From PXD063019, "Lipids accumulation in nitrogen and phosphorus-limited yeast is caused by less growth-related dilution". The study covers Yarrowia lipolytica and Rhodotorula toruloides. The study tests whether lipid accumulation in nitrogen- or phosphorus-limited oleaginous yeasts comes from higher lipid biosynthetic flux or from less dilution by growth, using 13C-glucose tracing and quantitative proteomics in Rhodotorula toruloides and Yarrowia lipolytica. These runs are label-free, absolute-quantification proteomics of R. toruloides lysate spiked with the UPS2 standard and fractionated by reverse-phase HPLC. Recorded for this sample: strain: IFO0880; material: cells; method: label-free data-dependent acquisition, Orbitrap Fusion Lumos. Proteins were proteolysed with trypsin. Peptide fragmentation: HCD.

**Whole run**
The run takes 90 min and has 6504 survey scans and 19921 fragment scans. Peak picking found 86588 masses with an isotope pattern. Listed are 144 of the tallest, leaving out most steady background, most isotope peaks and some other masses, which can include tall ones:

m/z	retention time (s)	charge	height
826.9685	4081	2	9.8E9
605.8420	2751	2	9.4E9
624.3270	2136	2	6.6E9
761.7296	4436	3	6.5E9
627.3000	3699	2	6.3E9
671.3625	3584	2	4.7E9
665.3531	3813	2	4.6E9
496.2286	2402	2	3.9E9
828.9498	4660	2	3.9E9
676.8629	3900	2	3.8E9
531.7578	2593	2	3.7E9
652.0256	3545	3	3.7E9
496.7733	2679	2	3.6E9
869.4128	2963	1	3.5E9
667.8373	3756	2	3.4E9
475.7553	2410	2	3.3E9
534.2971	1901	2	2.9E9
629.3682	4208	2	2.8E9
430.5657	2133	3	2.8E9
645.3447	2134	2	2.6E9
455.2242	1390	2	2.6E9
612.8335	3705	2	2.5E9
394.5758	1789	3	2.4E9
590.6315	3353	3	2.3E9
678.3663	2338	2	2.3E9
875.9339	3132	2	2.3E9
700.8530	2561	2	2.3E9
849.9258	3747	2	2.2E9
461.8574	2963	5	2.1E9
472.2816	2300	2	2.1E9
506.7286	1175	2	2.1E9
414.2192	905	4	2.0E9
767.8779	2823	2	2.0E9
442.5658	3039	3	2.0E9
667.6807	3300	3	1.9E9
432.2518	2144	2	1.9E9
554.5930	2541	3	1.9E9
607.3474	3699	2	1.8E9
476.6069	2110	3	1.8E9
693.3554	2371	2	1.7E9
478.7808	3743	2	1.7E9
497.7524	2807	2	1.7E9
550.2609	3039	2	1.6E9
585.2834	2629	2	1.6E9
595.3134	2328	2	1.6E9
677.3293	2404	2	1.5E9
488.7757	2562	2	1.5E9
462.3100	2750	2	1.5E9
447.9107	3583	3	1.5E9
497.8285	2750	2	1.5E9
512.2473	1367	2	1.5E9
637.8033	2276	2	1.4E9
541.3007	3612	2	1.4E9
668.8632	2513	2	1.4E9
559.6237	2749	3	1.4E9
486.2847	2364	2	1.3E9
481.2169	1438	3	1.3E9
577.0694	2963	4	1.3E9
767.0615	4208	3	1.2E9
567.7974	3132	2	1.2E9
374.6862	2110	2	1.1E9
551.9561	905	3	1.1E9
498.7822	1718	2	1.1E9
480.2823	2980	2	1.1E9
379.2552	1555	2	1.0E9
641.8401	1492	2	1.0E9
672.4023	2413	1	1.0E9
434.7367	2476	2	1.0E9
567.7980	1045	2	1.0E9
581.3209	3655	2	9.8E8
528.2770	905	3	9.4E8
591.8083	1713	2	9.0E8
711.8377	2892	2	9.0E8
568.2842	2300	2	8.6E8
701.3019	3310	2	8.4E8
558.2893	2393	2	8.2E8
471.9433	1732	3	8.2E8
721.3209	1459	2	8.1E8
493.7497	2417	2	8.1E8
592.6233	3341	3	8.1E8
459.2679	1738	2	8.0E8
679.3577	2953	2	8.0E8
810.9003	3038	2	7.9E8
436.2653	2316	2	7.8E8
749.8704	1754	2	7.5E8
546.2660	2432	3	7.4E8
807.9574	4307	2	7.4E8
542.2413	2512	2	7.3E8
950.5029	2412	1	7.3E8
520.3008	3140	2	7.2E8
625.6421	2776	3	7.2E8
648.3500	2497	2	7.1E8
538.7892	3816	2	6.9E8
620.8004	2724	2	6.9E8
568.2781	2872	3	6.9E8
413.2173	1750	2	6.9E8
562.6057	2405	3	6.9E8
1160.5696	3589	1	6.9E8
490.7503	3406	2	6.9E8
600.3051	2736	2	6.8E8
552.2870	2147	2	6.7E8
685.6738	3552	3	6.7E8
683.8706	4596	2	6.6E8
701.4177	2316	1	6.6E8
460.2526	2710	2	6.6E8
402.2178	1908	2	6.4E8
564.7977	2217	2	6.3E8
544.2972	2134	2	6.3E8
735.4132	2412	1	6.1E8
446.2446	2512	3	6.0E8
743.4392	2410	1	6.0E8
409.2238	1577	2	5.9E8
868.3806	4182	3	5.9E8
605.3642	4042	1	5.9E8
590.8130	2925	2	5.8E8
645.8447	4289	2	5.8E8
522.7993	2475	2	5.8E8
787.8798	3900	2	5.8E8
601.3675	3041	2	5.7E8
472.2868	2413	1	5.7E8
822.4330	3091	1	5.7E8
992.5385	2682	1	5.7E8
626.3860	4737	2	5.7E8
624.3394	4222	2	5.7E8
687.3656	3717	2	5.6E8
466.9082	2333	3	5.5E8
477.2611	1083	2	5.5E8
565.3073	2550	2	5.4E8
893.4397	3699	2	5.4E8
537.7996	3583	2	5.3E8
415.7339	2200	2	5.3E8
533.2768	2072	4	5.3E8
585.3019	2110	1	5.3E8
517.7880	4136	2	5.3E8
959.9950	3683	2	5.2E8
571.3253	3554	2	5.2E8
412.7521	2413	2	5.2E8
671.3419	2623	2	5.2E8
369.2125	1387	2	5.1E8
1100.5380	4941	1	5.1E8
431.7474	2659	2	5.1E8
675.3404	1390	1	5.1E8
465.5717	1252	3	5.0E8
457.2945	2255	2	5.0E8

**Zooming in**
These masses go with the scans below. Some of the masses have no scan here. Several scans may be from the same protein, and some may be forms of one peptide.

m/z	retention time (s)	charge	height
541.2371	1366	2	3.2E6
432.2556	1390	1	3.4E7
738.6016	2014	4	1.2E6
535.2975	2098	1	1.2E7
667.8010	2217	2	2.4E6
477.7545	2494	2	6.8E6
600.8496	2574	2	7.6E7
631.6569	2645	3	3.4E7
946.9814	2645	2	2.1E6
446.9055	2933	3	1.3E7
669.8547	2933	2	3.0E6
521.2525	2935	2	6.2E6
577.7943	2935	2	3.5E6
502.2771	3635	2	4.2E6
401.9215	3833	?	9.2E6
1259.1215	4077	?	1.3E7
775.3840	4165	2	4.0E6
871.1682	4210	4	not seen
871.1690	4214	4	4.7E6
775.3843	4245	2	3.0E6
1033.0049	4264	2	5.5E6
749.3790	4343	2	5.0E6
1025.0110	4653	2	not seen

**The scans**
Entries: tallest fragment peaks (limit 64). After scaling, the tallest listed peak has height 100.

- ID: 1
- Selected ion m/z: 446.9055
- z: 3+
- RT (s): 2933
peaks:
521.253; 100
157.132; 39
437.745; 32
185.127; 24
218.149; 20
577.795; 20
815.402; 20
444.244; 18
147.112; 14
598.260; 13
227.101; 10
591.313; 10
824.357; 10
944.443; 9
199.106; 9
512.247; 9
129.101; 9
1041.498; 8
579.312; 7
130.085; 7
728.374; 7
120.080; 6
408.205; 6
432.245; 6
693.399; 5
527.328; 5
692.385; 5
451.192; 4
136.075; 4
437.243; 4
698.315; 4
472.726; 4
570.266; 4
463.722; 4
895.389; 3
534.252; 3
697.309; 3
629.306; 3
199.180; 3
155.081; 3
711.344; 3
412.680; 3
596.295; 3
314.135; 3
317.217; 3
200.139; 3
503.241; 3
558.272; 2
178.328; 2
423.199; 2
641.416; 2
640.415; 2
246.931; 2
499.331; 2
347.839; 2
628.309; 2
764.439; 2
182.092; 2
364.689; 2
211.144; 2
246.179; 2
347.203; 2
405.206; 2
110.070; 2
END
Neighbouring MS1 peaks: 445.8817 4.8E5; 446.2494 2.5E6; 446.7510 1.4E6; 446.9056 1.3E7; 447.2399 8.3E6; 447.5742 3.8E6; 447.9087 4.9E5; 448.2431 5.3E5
Peptide call: ALIPESHFPEAK (99%)
Protein: Succinate semialdehyde dehydrogenase (AAT19DRAFT_16836, A0A2T0A4G9)
Annotated peaks: 110.070 is imm. H, 120.080 is imm. F, 129.101 is y1-H2O+, 130.085 is y1-NH3+, 147.112 is y1+, 157.132 is a2+, 185.127 is b2+, 199.106 is internal-PE-CO, 200.139 is y2-H2O+, 211.144 is internal-IP, 218.149 is y2+, 227.101 is internal-PE, 314.135 is internal-PES, 347.839 is y9+++, 364.689 is y6++, 408.205 is y7++, 444.244 is y4+, 451.192 is internal-PESH, 463.722 is y8-H2O++, 472.726 is y8++, 512.247 is y9-H2O++, 521.253 is y9++, 577.795 is y10++, 591.313 is y5+, 598.260 is internal-PESHF, 711.344 is y6-NH3+, 728.374 is y6+, 815.402 is y7+, 944.443 is y8+, 1041.498 is y9+

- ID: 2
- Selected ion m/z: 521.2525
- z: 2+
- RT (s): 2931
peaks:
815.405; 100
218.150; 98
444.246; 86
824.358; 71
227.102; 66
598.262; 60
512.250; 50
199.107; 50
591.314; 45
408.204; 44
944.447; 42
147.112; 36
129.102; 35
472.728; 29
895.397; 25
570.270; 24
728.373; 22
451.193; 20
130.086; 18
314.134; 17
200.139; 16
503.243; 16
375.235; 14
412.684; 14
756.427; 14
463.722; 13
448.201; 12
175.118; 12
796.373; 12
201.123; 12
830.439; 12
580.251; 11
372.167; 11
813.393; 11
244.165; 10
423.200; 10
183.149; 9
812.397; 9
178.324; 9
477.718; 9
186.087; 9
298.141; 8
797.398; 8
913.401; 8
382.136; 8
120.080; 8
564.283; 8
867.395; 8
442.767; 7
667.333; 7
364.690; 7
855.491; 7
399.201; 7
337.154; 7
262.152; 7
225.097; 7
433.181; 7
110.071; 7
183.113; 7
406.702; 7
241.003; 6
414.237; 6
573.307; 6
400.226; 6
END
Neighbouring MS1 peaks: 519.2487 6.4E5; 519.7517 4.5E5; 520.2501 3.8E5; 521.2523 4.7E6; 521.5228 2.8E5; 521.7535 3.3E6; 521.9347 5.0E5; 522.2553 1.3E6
Compared with scan 1, the neutral mass is about 297.20 Da lighter. The peaks in common include scan 1's y4+, y5+, y6+, y6++, y7+, y7++, y8+ and y8++.
Peptide call: PESHFPEAK (99%)
Protein: Succinate semialdehyde dehydrogenase (AAT19DRAFT_16836, A0A2T0A4G9)
Annotated peaks: 110.071 is imm. H, 120.080 is imm. F, 129.102 is y1-H2O+, 130.086 is y1-NH3+, 147.112 is y1+, 199.107 is a2+, 200.139 is y2-H2O+, 201.123 is y2-NH3+, 218.150 is y2+, 225.097 is internal-SH, 227.102 is b2+, 298.141 is internal-PEA, 314.134 is b3+, 364.690 is y6++, 372.167 is internal-SHF, 399.201 is y7-H2O++, 408.204 is y7++, 412.684 is b7++, 423.200 is a4+, 433.181 is b4-H2O+, 444.246 is y4+, 448.201 is b8++, 451.193 is b4+, 463.722 is y8-H2O++, 472.728 is y8++, 512.250 is parent-H2O++, 570.270 is a5+, 573.307 is y5-H2O+, 580.251 is b5-H2O+, 591.314 is y5+, 598.262 is b5+, 728.373 is y6+, 797.398 is y7-H2O+, 815.405 is y7+, 824.358 is b7+, 867.395 is a8+, 895.397 is b8+, 944.447 is y8+

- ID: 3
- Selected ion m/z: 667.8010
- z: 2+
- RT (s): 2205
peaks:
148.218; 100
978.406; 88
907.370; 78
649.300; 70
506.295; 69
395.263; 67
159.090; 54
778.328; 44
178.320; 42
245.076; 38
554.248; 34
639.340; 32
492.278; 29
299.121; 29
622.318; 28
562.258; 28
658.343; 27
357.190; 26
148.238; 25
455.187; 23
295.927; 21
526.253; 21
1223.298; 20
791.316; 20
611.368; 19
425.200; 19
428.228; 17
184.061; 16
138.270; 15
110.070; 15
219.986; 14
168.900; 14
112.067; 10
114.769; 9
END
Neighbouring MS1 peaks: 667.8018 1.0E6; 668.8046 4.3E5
Peptide call: LGWAEESGSEGGR (90%)
Protein: Salivary gland secretion 1 (AAT19DRAFT_10763, A0A2S9ZXW8)
Annotated peaks: 159.090 is imm. W, 357.190 is b3+, 428.228 is b4+, 562.258 is y6+, 778.328 is y8+, 907.370 is y9+, 978.406 is y10+

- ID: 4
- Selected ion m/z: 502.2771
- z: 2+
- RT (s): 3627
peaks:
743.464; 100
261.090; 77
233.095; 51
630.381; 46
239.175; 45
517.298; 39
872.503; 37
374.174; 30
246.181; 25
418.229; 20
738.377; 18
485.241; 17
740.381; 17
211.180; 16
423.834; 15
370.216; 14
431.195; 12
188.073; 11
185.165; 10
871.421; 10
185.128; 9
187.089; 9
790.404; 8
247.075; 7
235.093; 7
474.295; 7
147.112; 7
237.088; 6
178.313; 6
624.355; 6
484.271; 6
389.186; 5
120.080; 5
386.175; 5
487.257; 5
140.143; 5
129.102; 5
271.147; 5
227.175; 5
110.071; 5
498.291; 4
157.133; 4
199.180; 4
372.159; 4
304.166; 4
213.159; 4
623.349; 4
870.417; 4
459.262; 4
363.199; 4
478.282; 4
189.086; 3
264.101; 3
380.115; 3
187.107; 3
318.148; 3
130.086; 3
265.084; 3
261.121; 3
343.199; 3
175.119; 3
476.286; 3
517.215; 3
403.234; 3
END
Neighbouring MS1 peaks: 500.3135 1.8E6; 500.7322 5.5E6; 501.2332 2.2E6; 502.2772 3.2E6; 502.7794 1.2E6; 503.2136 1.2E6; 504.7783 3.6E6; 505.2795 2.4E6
Peptide call: MELLVGDVK (99%)
Protein: ribose-phosphate diphosphokinase (RHTO0S_04e01794g, A0A061AWN5)
Annotated peaks: 129.102 is y1-H2O+, 130.086 is y1-NH3+, 147.112 is y1+, 185.165 is internal-LV-CO, 199.180 is internal-LL-CO, 213.159 is internal-LV, 227.175 is internal-LL, 233.095 is a2+, 246.181 is y2+, 261.090 is b2+, 343.199 is y3-H2O+, 374.174 is b3+, 418.229 is y4+, 459.262 is a4+, 487.257 is b4+, 517.298 is y5+, 630.381 is y6+, 743.464 is y7+, 872.503 is y8+

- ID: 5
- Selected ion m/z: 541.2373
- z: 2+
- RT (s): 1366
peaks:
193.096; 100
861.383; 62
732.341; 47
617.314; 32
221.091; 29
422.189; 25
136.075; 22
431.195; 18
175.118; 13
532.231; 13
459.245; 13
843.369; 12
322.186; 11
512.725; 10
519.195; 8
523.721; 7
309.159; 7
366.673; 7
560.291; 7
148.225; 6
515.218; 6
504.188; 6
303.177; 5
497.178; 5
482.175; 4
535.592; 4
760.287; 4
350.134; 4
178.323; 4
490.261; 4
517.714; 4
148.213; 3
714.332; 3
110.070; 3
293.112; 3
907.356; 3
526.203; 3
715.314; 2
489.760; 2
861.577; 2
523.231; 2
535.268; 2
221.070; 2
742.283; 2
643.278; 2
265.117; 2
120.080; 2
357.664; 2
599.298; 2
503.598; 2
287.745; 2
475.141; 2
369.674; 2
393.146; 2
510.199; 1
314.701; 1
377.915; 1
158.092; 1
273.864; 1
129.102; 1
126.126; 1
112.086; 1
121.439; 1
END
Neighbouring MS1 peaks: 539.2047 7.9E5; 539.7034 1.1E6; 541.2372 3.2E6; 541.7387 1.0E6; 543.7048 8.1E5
Peptide call: GYEDGTHFR (99%)
Protein: FGENESH: predicted gene_3.226 protein (FGENESH: predicted gene_3.226, A0A0K3C872)
Annotated peaks: 110.070 is imm. H, 112.086 is imm. R-NH3, 120.080 is imm. F, 136.075 is imm. Y, 158.092 is y1-NH3+, 175.118 is y1+, 193.096 is a2+, 221.091 is b2+, 265.117 is internal-YE-CO, 293.112 is internal-YE, 309.159 is y5++, 322.186 is y2+, 350.134 is b3+, 357.664 is y6-H2O++, 366.673 is y6++, 422.189 is y7-H2O++, 431.195 is y7++, 459.245 is y3+, 512.725 is y8++, 532.231 is parent-H2O++, 560.291 is y4+, 599.298 is y5-H2O+, 617.314 is y5+, 714.332 is y6-H2O+, 715.314 is y6-NH3+, 732.341 is y6+, 742.283 is b7-H2O+, 760.287 is b7+, 843.369 is y7-H2O+, 861.383 is y7+, 907.356 is b8+

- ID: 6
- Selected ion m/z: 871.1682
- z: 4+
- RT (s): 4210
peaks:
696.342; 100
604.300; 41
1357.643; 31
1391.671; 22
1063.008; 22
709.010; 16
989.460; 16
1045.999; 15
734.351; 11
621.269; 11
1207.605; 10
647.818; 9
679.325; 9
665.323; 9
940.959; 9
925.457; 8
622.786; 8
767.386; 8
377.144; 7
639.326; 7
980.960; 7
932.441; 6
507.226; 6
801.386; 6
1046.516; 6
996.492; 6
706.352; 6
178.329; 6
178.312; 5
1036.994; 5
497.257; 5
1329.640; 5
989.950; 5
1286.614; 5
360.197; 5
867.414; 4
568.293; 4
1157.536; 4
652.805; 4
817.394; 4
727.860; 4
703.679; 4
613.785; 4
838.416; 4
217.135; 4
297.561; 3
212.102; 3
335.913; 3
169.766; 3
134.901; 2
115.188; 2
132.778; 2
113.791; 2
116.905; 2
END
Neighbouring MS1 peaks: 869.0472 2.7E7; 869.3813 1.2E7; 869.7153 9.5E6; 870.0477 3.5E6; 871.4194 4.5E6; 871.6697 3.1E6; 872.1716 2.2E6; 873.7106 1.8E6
Peptide call: APNSQYRPQDSLPFFDNIPSPNASAQAAHGAGR (99%)
Protein: RHTO0S13e01002g1_1 (RHTO0S_13e01002g, A0A061BBN4)
Annotated peaks: 212.102 is internal-PN, 360.197 is y4+, 377.144 is internal-FDN, 497.257 is y5+, 507.226 is internal-PFFD, 568.293 is y6+, 604.300 is y13++, 613.785 is b11-H2O++, 621.269 is internal-PFFDN, 622.786 is b11++, 639.326 is y7+, 647.818 is y14++, 679.325 is b12++, 696.342 is y15++, 709.010 is y21+++, 727.860 is b13++, 734.351 is internal-PFFDNI, 767.386 is y8+, 801.386 is b14++, 817.394 is b7+, 838.416 is y9+, 867.414 is y18++, 925.457 is y10+, 932.441 is b16++, 940.959 is y19++, 980.960 is b17-NH3++, 989.460 is b17++, 996.492 is y11+, 1036.994 is b18-H2O++, 1045.999 is b18++, 1063.008 is y21++, 1157.536 is b10+, 1207.605 is y13+, 1357.643 is b12+, 1391.671 is y15+

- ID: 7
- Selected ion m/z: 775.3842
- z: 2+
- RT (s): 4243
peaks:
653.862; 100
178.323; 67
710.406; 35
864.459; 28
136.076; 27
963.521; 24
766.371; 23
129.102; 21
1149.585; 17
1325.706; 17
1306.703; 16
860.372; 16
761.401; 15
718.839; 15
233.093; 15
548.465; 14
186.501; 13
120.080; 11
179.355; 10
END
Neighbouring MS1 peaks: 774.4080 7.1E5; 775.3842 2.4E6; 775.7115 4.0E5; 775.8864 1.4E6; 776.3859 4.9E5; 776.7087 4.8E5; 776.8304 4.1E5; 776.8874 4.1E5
Peptide call: EAEAWVAESGFVVR (60%)
Protein: WD40-repeat-containing domain protein (AAT19DRAFT_15766, A0A2T0A4U2), if the peptide is right
Annotated peaks: 120.080 is imm. F, 766.371 is parent-H2O++, 864.459 is y8+, 963.521 is y9+, 1149.585 is y10+

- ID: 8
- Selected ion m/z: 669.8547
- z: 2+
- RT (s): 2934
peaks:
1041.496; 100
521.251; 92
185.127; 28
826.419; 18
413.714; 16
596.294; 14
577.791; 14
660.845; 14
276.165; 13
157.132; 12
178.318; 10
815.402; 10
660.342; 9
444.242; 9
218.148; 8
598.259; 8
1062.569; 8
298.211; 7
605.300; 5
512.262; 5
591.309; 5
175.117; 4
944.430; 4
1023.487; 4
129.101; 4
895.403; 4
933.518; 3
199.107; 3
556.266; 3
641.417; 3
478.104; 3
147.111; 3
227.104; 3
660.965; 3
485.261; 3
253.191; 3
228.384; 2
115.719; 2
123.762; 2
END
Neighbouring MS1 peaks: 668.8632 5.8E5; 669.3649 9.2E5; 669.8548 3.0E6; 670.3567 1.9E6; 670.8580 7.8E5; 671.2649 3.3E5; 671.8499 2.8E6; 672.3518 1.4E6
Same neutral mass as scan 1, at another charge and at about the same time. The peaks in common include scan 1's y2+, y4+, y5+, y7+, y8+, y9+, y9++ and y10++.
Peptide call: ALIPESHFPEAK (99%)
Protein: Succinate semialdehyde dehydrogenase (AAT19DRAFT_16836, A0A2T0A4G9)
Annotated peaks: 129.101 is y1-H2O+, 147.111 is y1+, 157.132 is a2+, 185.127 is b2+, 218.148 is y2+, 298.211 is b3+, 444.242 is y4+, 521.251 is y9++, 577.791 is y10++, 591.309 is y5+, 598.259 is internal-PESHF, 660.845 is parent-H2O++, 815.402 is y7+, 944.430 is y8+, 1023.487 is y9-H2O+, 1041.496 is y9+

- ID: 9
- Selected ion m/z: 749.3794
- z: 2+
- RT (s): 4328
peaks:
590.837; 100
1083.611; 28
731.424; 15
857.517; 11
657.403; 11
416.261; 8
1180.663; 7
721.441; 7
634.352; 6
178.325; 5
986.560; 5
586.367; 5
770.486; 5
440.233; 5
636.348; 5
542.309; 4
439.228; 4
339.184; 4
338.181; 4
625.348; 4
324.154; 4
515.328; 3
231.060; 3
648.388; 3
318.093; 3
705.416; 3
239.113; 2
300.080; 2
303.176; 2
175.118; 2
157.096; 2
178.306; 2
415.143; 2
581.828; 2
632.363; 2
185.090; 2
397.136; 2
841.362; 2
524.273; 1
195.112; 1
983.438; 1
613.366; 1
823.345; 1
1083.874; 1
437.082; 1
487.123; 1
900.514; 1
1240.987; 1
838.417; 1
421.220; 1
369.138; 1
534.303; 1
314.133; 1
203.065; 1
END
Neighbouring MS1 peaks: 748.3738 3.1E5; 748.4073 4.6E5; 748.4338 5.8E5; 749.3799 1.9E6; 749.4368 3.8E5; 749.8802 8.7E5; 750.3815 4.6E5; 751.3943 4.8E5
Peptide call: DDSPPESLAAVLQR (99%)
Protein: RHTO0S13e01002g1_1 (RHTO0S_13e01002g, A0A061BBN4)
Annotated peaks: 157.096 is internal-SP-CO, 175.118 is y1+, 185.090 is internal-SP, 195.112 is internal-PP, 203.065 is a2+, 231.060 is b2+, 300.080 is b3-H2O+, 303.176 is y2+, 314.133 is internal-PES, 318.093 is b3+, 324.154 is internal-PPE, 397.136 is b4-H2O+, 415.143 is b4+, 416.261 is y3+, 515.328 is y4+, 524.273 is internal-PPESL, 542.309 is y10++, 581.828 is y11-H2O++, 586.367 is y5+, 590.837 is y11++, 625.348 is y12-H2O++, 634.352 is y12++, 657.403 is y6+, 770.486 is y7+, 823.345 is b8-H2O+, 841.362 is b8+, 857.517 is y8+, 983.438 is b10+, 986.560 is y9+, 1083.611 is y10+, 1180.663 is y11+

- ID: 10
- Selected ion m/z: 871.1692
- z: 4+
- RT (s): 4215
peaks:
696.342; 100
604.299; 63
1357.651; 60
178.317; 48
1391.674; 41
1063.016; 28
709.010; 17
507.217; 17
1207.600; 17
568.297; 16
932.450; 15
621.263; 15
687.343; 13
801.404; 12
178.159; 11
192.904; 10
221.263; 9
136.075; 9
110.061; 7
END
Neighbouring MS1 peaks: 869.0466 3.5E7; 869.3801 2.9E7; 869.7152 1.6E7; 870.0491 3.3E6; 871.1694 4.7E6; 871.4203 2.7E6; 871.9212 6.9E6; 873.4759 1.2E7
Same precursor as scan 6 and at about the same time. Recurring here: scan 6's b16++, y6+, y13+, y13++, y15+, y15++, y21++ and y21+++.
Peptide call: APNSQYRPQDSLPFFDNIPSPNASAQAAHGAGR (60%)
Protein: RHTO0S13e01002g1_1 (RHTO0S_13e01002g, A0A061BBN4), if the peptide is right
Annotated peaks: 136.075 is imm. Y, 568.297 is y6+, 604.299 is y13++, 621.263 is internal-PFFDN, 687.343 is y15-H2O++, 696.342 is y15++, 709.010 is y21+++, 801.404 is b14++, 932.450 is b16++, 1063.016 is y21++, 1207.600 is y13+, 1357.651 is b12+, 1391.674 is y15+

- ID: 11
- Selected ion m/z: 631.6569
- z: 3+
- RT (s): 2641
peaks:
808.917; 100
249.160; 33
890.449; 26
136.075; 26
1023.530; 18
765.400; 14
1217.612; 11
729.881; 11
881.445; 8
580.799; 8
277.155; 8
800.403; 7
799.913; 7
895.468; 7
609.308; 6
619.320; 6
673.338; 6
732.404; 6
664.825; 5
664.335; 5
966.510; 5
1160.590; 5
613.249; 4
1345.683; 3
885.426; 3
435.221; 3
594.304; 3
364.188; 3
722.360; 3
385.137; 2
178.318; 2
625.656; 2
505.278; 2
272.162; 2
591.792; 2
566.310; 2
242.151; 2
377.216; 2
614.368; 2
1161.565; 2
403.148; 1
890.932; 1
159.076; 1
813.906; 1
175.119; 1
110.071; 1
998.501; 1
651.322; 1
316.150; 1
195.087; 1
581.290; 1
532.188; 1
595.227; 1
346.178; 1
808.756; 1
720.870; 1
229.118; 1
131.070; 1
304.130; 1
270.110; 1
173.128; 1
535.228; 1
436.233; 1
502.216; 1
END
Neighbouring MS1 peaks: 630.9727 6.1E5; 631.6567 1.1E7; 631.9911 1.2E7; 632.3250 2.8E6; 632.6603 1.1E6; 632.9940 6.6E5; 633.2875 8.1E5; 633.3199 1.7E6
Peptide call: LYSALQGHGAYLNQTTR (99%)
Protein: Inositol-1-monophosphatase (Rt10032_c03g1675, A0A511KB96)
Annotated peaks: 110.071 is imm. H, 136.075 is imm. Y, 159.076 is internal-SA, 175.119 is y1+, 195.087 is internal-GH, 242.151 is internal-LQ, 249.160 is a2+, 272.162 is internal-SAL, 277.155 is b2+, 346.178 is b3-H2O+, 364.188 is b3+, 377.216 is y3+, 435.221 is b4+, 436.233 is internal-LQGH, 505.278 is y4+, 580.799 is y10++, 581.290 is b11++, 609.308 is y11++, 619.320 is y5+, 625.656 is parent-H2O+++, 664.335 is y12-H2O++, 664.825 is y12-NH3++, 673.338 is y12++, 720.870 is y13-H2O++, 729.881 is y13++, 732.404 is y6+, 765.400 is y14++, 799.913 is y15-H2O++, 800.403 is b15-H2O++, 808.917 is y15++, 881.445 is y16-H2O++, 890.449 is y16++, 895.468 is y7+, 966.510 is y8+, 998.501 is b10+, 1023.530 is y9+, 1160.590 is y10+, 1161.565 is b11+, 1217.612 is y11+, 1345.683 is y12+

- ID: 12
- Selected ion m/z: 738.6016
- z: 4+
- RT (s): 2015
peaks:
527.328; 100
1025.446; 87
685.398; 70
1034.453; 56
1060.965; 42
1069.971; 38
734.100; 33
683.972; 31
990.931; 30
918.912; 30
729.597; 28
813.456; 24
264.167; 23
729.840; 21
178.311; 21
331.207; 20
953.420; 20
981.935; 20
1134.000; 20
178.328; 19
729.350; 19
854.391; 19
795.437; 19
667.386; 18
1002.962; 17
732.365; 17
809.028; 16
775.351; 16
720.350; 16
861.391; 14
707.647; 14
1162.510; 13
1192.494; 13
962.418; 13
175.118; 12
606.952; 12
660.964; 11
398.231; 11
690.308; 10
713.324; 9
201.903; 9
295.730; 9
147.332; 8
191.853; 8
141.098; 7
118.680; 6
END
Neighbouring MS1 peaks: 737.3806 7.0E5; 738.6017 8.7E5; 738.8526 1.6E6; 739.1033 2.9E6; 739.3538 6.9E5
Peptide call: N[Deamidated]GGGWQTPHHHLQQQESGSAQGTPVGVR (60%); NGGGWQTPHHHLQ[Deamidated]QQESGSAQGTPVGVR (5%); NGGGWQ[Deamidated]TPHHHLQQQESGSAQGTPVGVR (5%)
The doubt is over which residue is modified.
Protein: BY PROTMAP: gi|647400787|emb|CDR46538.1| RHTO0S12e05864g1_1 [Rhodosporidium toruloides] (FGENESH: predicted gene_14.23, A0A0K3CPI6), if the peptide is right
Annotated peaks, assuming the first: 175.118 is y1+, 264.167 is y5++, 331.207 is y3+, 398.231 is y8-H2O++, 527.328 is y5+, 660.964 is b18+++, 667.386 is y7-H2O+, 685.398 is y7+, 734.100 is parent-H2O++++, 775.351 is b22+++, 795.437 is y8-H2O+, 809.028 is b23+++, 813.456 is y8+, 854.391 is b15++, 918.912 is b16++, 953.420 is b17-H2O++, 962.418 is b17++, 981.935 is b18-H2O++, 990.931 is b18++, 1025.446 is b19-H2O++, 1034.453 is b19++, 1060.965 is b20-H2O++, 1069.971 is b20++, 1134.000 is b21++, 1162.510 is b22++, 1192.494 is b11-H2O+

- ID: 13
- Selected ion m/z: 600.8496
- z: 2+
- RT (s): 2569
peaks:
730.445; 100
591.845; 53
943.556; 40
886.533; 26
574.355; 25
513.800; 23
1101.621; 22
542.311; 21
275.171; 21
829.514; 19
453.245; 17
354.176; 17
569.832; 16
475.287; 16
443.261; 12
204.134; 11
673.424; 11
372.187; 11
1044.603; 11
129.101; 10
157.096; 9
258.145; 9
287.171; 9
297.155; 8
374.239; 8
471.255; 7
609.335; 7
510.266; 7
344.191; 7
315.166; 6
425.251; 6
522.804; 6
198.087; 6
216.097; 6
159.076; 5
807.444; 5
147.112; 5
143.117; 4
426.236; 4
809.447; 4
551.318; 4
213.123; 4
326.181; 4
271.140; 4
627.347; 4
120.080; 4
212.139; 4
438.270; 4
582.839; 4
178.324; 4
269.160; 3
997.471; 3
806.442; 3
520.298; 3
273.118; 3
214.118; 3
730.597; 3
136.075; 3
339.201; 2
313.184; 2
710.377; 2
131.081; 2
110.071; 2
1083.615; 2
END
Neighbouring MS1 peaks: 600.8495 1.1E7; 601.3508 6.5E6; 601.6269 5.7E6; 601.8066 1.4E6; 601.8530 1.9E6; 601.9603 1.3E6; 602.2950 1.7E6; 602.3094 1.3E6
Peptide call: VGTGGVGVVTVAGK (99%)
Protein: BY PROTMAP: gi|472583864|gb|EMS21480.1| Ras GTPase-activating protein [Rhodosporidium toruloides NP11] gi|647403649|emb|CDR49740.1| RHTO0S31e00562g1_1 [Rhodosporidium toruloides] (FGENESH: predicted gene_16.47, A0A0K3CRN1)
Annotated peaks: 129.101 is a2+, 131.081 is internal-GT-CO, 147.112 is y1+, 157.096 is b2+, 159.076 is internal-GT, 198.087 is internal-GTG-H2O, 204.134 is y2+, 214.118 is internal-GGV, 216.097 is internal-GTG, 258.145 is b3+, 271.140 is internal-GGVG, 273.118 is internal-GTGG, 275.171 is y3+, 287.171 is a4+, 297.155 is b4-H2O+, 313.184 is internal-GVGV, 315.166 is b4+, 344.191 is a5+, 354.176 is b5-H2O+, 372.187 is b5+, 374.239 is y4+, 443.261 is a6+, 453.245 is b6-H2O+, 471.255 is b6+, 475.287 is y5+, 510.266 is b7-H2O+, 513.800 is y12-H2O++, 522.804 is y12++, 542.311 is y13-H2O++, 551.318 is y13++, 574.355 is y6+, 591.845 is parent-H2O++, 609.335 is b8-H2O+, 627.347 is b8+, 673.424 is y7+, 730.445 is y8+, 809.447 is b10-H2O+, 829.514 is y9+, 886.533 is y10+, 943.556 is y11+, 1044.603 is y12+, 1083.615 is y13-H2O+, 1101.621 is y13+

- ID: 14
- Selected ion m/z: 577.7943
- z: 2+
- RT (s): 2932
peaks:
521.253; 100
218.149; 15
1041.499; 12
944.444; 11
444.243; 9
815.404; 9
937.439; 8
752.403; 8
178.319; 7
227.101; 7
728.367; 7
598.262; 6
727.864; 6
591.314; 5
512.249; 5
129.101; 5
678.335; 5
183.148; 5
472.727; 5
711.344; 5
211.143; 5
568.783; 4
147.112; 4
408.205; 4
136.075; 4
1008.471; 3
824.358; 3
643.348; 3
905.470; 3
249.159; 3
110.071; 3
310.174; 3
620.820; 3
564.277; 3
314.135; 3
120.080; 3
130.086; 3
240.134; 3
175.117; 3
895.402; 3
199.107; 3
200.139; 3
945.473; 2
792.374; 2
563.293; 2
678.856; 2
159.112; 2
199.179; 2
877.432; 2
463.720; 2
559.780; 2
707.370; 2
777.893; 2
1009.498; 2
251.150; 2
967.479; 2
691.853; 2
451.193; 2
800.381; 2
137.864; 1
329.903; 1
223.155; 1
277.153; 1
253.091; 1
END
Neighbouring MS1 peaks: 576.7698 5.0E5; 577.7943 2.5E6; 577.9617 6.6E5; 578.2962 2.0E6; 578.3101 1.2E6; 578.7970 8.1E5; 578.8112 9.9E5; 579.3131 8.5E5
Compared with scan 2, the neutral mass is about 113.08 Da heavier. The two peak together, so the shorter may have broken off the longer in the ion source. Recurring here: scan 2's y2+, y4+, y5+, y6+, y7+, y7++, y8+ and y8++. Moved by the same mass: that scan's b4+ to 564.277 (b5+ here), b5+ to 711.344 (b6+ here), b7+ to 937.439 (b8+ here), b8+ to 1008.471 (b9+ here).
Peptide call: IPESHFPEAK (99%)
Protein: Succinate semialdehyde dehydrogenase (AAT19DRAFT_16836, A0A2T0A4G9)
Annotated peaks: 110.071 is imm. H, 120.080 is imm. F, 129.101 is y1-H2O+, 130.086 is y1-NH3+, 147.112 is y1+, 183.148 is a2+, 199.107 is internal-PE-CO, 200.139 is y2-H2O+, 211.143 is b2+, 218.149 is y2+, 227.101 is internal-PE, 314.135 is internal-PES, 408.205 is y7++, 444.243 is y4+, 451.193 is internal-PESH, 463.720 is y8-H2O++, 472.727 is y8++, 512.249 is y9-H2O++, 521.253 is y9++, 564.277 is b5+, 568.783 is parent-H2O++, 591.314 is y5+, 598.262 is internal-PESHF, 711.344 is b6+, 728.367 is y6+, 815.404 is y7+, 937.439 is b8+, 944.444 is y8+, 1008.471 is b9+, 1041.499 is y9+

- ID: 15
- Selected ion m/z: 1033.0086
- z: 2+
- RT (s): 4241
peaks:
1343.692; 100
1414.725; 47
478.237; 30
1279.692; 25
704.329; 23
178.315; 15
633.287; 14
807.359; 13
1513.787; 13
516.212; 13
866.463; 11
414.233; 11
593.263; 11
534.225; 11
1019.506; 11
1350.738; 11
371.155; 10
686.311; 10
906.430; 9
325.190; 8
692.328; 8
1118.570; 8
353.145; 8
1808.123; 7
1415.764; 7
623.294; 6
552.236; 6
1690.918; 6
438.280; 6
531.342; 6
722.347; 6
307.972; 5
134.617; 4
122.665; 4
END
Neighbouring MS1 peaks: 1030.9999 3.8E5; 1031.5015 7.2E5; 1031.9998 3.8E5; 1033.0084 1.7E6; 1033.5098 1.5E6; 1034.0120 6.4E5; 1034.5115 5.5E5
Peptide call: EGTTYVAPQVLVDVDPSM[Oxidation]K (99%)
Protein: Succinate semialdehyde dehydrogenase (AAT19DRAFT_16836, A0A2T0A4G9)
Annotated peaks: 325.190 is internal-PQV, 371.155 is b4-H2O+, 478.237 is y4+, 534.225 is b5-H2O+, 552.236 is b5+, 593.263 is y5+, 633.287 is b6-H2O+, 692.328 is y6+, 704.329 is b7-H2O+, 722.347 is b7+, 807.359 is y7+, 906.430 is y8+, 1019.506 is y9+, 1118.570 is y10+, 1279.692 is y12-CH4SO+, 1343.692 is y12+, 1350.738 is y13-CH4SO+, 1414.725 is y13+, 1513.787 is y14+

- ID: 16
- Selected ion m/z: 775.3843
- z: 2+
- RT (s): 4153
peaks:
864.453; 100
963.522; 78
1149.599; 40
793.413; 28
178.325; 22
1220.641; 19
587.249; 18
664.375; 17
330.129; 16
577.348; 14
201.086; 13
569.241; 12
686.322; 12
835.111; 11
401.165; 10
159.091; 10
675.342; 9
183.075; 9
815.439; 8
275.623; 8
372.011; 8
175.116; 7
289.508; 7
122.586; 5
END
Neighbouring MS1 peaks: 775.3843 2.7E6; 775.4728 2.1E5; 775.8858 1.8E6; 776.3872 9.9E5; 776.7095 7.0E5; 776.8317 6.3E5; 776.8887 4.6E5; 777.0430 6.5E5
Peptide call: EAEAWVAESGFVVR (99%)
Protein: WD40-repeat-containing domain protein (AAT19DRAFT_15766, A0A2T0A4U2)
Annotated peaks: 159.091 is imm. W, 175.116 is y1+, 183.075 is b2-H2O+, 201.086 is b2+, 330.129 is b3+, 401.165 is b4+, 577.348 is y5+, 587.249 is b5+, 664.375 is y6+, 675.342 is y12++, 793.413 is y7+, 864.453 is y8+, 963.522 is y9+, 1149.599 is y10+, 1220.641 is y11+

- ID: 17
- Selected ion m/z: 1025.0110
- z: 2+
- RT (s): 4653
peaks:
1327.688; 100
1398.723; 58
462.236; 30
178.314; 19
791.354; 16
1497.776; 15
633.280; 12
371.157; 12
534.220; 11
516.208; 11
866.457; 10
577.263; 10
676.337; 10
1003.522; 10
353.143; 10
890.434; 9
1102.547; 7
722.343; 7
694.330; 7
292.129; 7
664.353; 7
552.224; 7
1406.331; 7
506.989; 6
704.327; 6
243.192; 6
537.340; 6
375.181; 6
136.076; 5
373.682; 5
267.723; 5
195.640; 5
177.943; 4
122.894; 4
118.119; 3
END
Compared with scan 15, this peptide measures about 16.00 Da lighter. The peaks in common include scan 15's b5+ and b7+. Moved by the same mass: that scan's y4+ to 462.236, y5+ to 577.263, y6+ to 676.337, y7+ to 791.354, y8+ to 890.434.
Peptide call: EGTTYVAPQVLVDVDPSMK (99%)
Protein: Succinate semialdehyde dehydrogenase (AAT19DRAFT_16836, A0A2T0A4G9)
Annotated peaks: 136.076 is imm. Y, 371.157 is b4-H2O+, 462.236 is y4+, 534.220 is b5-H2O+, 537.340 is internal-PQVLV, 552.224 is b5+, 577.263 is y5+, 633.280 is b6-H2O+, 664.353 is y12++, 676.337 is y6+, 704.327 is b7-H2O+, 722.343 is b7+, 791.354 is y7+, 890.434 is y8+, 1003.522 is y9+, 1327.688 is y12+, 1398.723 is y13+, 1497.776 is y14+

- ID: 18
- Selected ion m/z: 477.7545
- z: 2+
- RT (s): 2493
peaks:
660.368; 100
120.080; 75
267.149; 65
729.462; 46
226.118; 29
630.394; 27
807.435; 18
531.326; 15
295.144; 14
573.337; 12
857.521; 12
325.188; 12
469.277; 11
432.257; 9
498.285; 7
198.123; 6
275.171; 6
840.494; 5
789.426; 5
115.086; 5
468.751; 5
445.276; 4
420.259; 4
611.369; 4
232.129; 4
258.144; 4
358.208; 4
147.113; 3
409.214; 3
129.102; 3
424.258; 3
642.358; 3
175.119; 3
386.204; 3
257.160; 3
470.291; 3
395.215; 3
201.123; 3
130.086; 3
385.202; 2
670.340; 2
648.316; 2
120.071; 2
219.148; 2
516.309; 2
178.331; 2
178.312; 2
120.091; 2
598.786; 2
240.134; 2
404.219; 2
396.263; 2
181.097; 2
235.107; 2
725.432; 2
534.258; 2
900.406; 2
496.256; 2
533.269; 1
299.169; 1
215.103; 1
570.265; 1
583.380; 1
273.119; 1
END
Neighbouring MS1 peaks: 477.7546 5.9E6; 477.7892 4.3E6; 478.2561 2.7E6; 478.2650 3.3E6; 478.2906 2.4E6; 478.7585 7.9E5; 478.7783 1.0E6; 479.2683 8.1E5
Peptide call: FFSGAGLQK (99%)
Protein: Uncharacterized protein (FGENESH: predicted gene_5.58, A0A0K3CDI3)
Annotated peaks: 120.080 is imm. F, 129.102 is y1-H2O+, 130.086 is y1-NH3+, 147.113 is y1+, 235.107 is internal-FS, 257.160 is y2-H2O+, 258.144 is y2-NH3+, 267.149 is a2+, 273.119 is internal-SGAG, 275.171 is y2+, 295.144 is b2+, 299.169 is internal-GLQ, 395.215 is y8-H2O++, 404.219 is y8++, 445.276 is y4+, 468.751 is parent-H2O++, 516.309 is y5+, 573.337 is y6+, 642.358 is y7-H2O+, 660.368 is y7+, 789.426 is y8-H2O+, 807.435 is y8+

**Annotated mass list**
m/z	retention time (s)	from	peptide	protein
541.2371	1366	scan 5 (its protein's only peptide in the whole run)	GYEDGTHFR	FGENESH: predicted gene_3.226 protein (A0A0K3C872) (rests on one peptide)
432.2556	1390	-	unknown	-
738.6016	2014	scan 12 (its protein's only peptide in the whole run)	N[Deamidated]GGGWQTPHHHLQQQESGSAQGTPVGVR (uncertain)	BY PROTMAP: gi|647400787|emb|CDR46538.1| RHTO0S12e05864g1_1 [Rhodosporidium toruloides] (A0A0K3CPI6), if the peptide is right (rests on one peptide)
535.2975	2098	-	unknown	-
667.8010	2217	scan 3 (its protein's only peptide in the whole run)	LGWAEESGSEGGR	Salivary gland secretion 1 (A0A2S9ZXW8) (rests on one peptide)
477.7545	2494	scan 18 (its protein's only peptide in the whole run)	FFSGAGLQK	Uncharacterized protein (A0A0K3CDI3) (rests on one peptide)
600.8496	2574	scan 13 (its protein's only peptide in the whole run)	VGTGGVGVVTVAGK	BY PROTMAP: gi|472583864|gb|EMS21480.1| Ras GTPase-activating protein [Rhodosporidium toruloides NP11] gi|647403649|emb|CDR49740.1| RHTO0S31e00562g1_1 [Rhodosporidium toruloides] (A0A0K3CRN1) (rests on one peptide)
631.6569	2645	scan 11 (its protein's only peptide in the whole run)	LYSALQGHGAYLNQTTR	Inositol-1-monophosphatase (A0A511KB96) (rests on one peptide)
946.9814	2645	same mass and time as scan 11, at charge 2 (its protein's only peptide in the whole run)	LYSALQGHGAYLNQTTR	Inositol-1-monophosphatase (A0A511KB96) (rests on one peptide)
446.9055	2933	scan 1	ALIPESHFPEAK	Succinate semialdehyde dehydrogenase (A0A2T0A4G9)
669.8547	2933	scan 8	ALIPESHFPEAK	Succinate semialdehyde dehydrogenase (A0A2T0A4G9)
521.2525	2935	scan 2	PESHFPEAK	Succinate semialdehyde dehydrogenase (A0A2T0A4G9)
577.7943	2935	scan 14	IPESHFPEAK	Succinate semialdehyde dehydrogenase (A0A2T0A4G9)
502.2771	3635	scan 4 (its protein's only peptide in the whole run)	MELLVGDVK	ribose-phosphate diphosphokinase (A0A061AWN5) (rests on one peptide)
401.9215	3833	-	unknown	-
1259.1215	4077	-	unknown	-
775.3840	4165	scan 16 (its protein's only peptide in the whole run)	EAEAWVAESGFVVR	WD40-repeat-containing domain protein (A0A2T0A4U2) (rests on one peptide)
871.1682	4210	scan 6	APNSQYRPQDSLPFFDNIPSPNASAQAAHGAGR	RHTO0S13e01002g1_1 (A0A061BBN4)
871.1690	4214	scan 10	APNSQYRPQDSLPFFDNIPSPNASAQAAHGAGR (uncertain)	RHTO0S13e01002g1_1 (A0A061BBN4), if the peptide is right
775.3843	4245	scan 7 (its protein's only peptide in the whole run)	EAEAWVAESGFVVR (uncertain)	WD40-repeat-containing domain protein (A0A2T0A4U2), if the peptide is right (rests on one peptide)
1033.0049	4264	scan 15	EGTTYVAPQVLVDVDPSM[Oxidation]K	Succinate semialdehyde dehydrogenase (A0A2T0A4G9)
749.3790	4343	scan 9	DDSPPESLAAVLQR	RHTO0S13e01002g1_1 (A0A061BBN4)
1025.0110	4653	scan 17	EGTTYVAPQVLVDVDPSMK	Succinate semialdehyde dehydrogenase (A0A2T0A4G9)

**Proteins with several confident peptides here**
- Scans 1, 2, 8, 14, 15 and 17: 4 peptides of Succinate semialdehyde dehydrogenase (AAT19DRAFT_16836, A0A2T0A4G9). These scans cover residues 341-371 of its 472 residues.
- Scans 6 and 9: 2 peptides of RHTO0S13e01002g1_1 (RHTO0S_13e01002g, A0A061BBN4). These scans cover residues 255-287 and 793-806 of its 961 residues. Scan 10 may belong here too.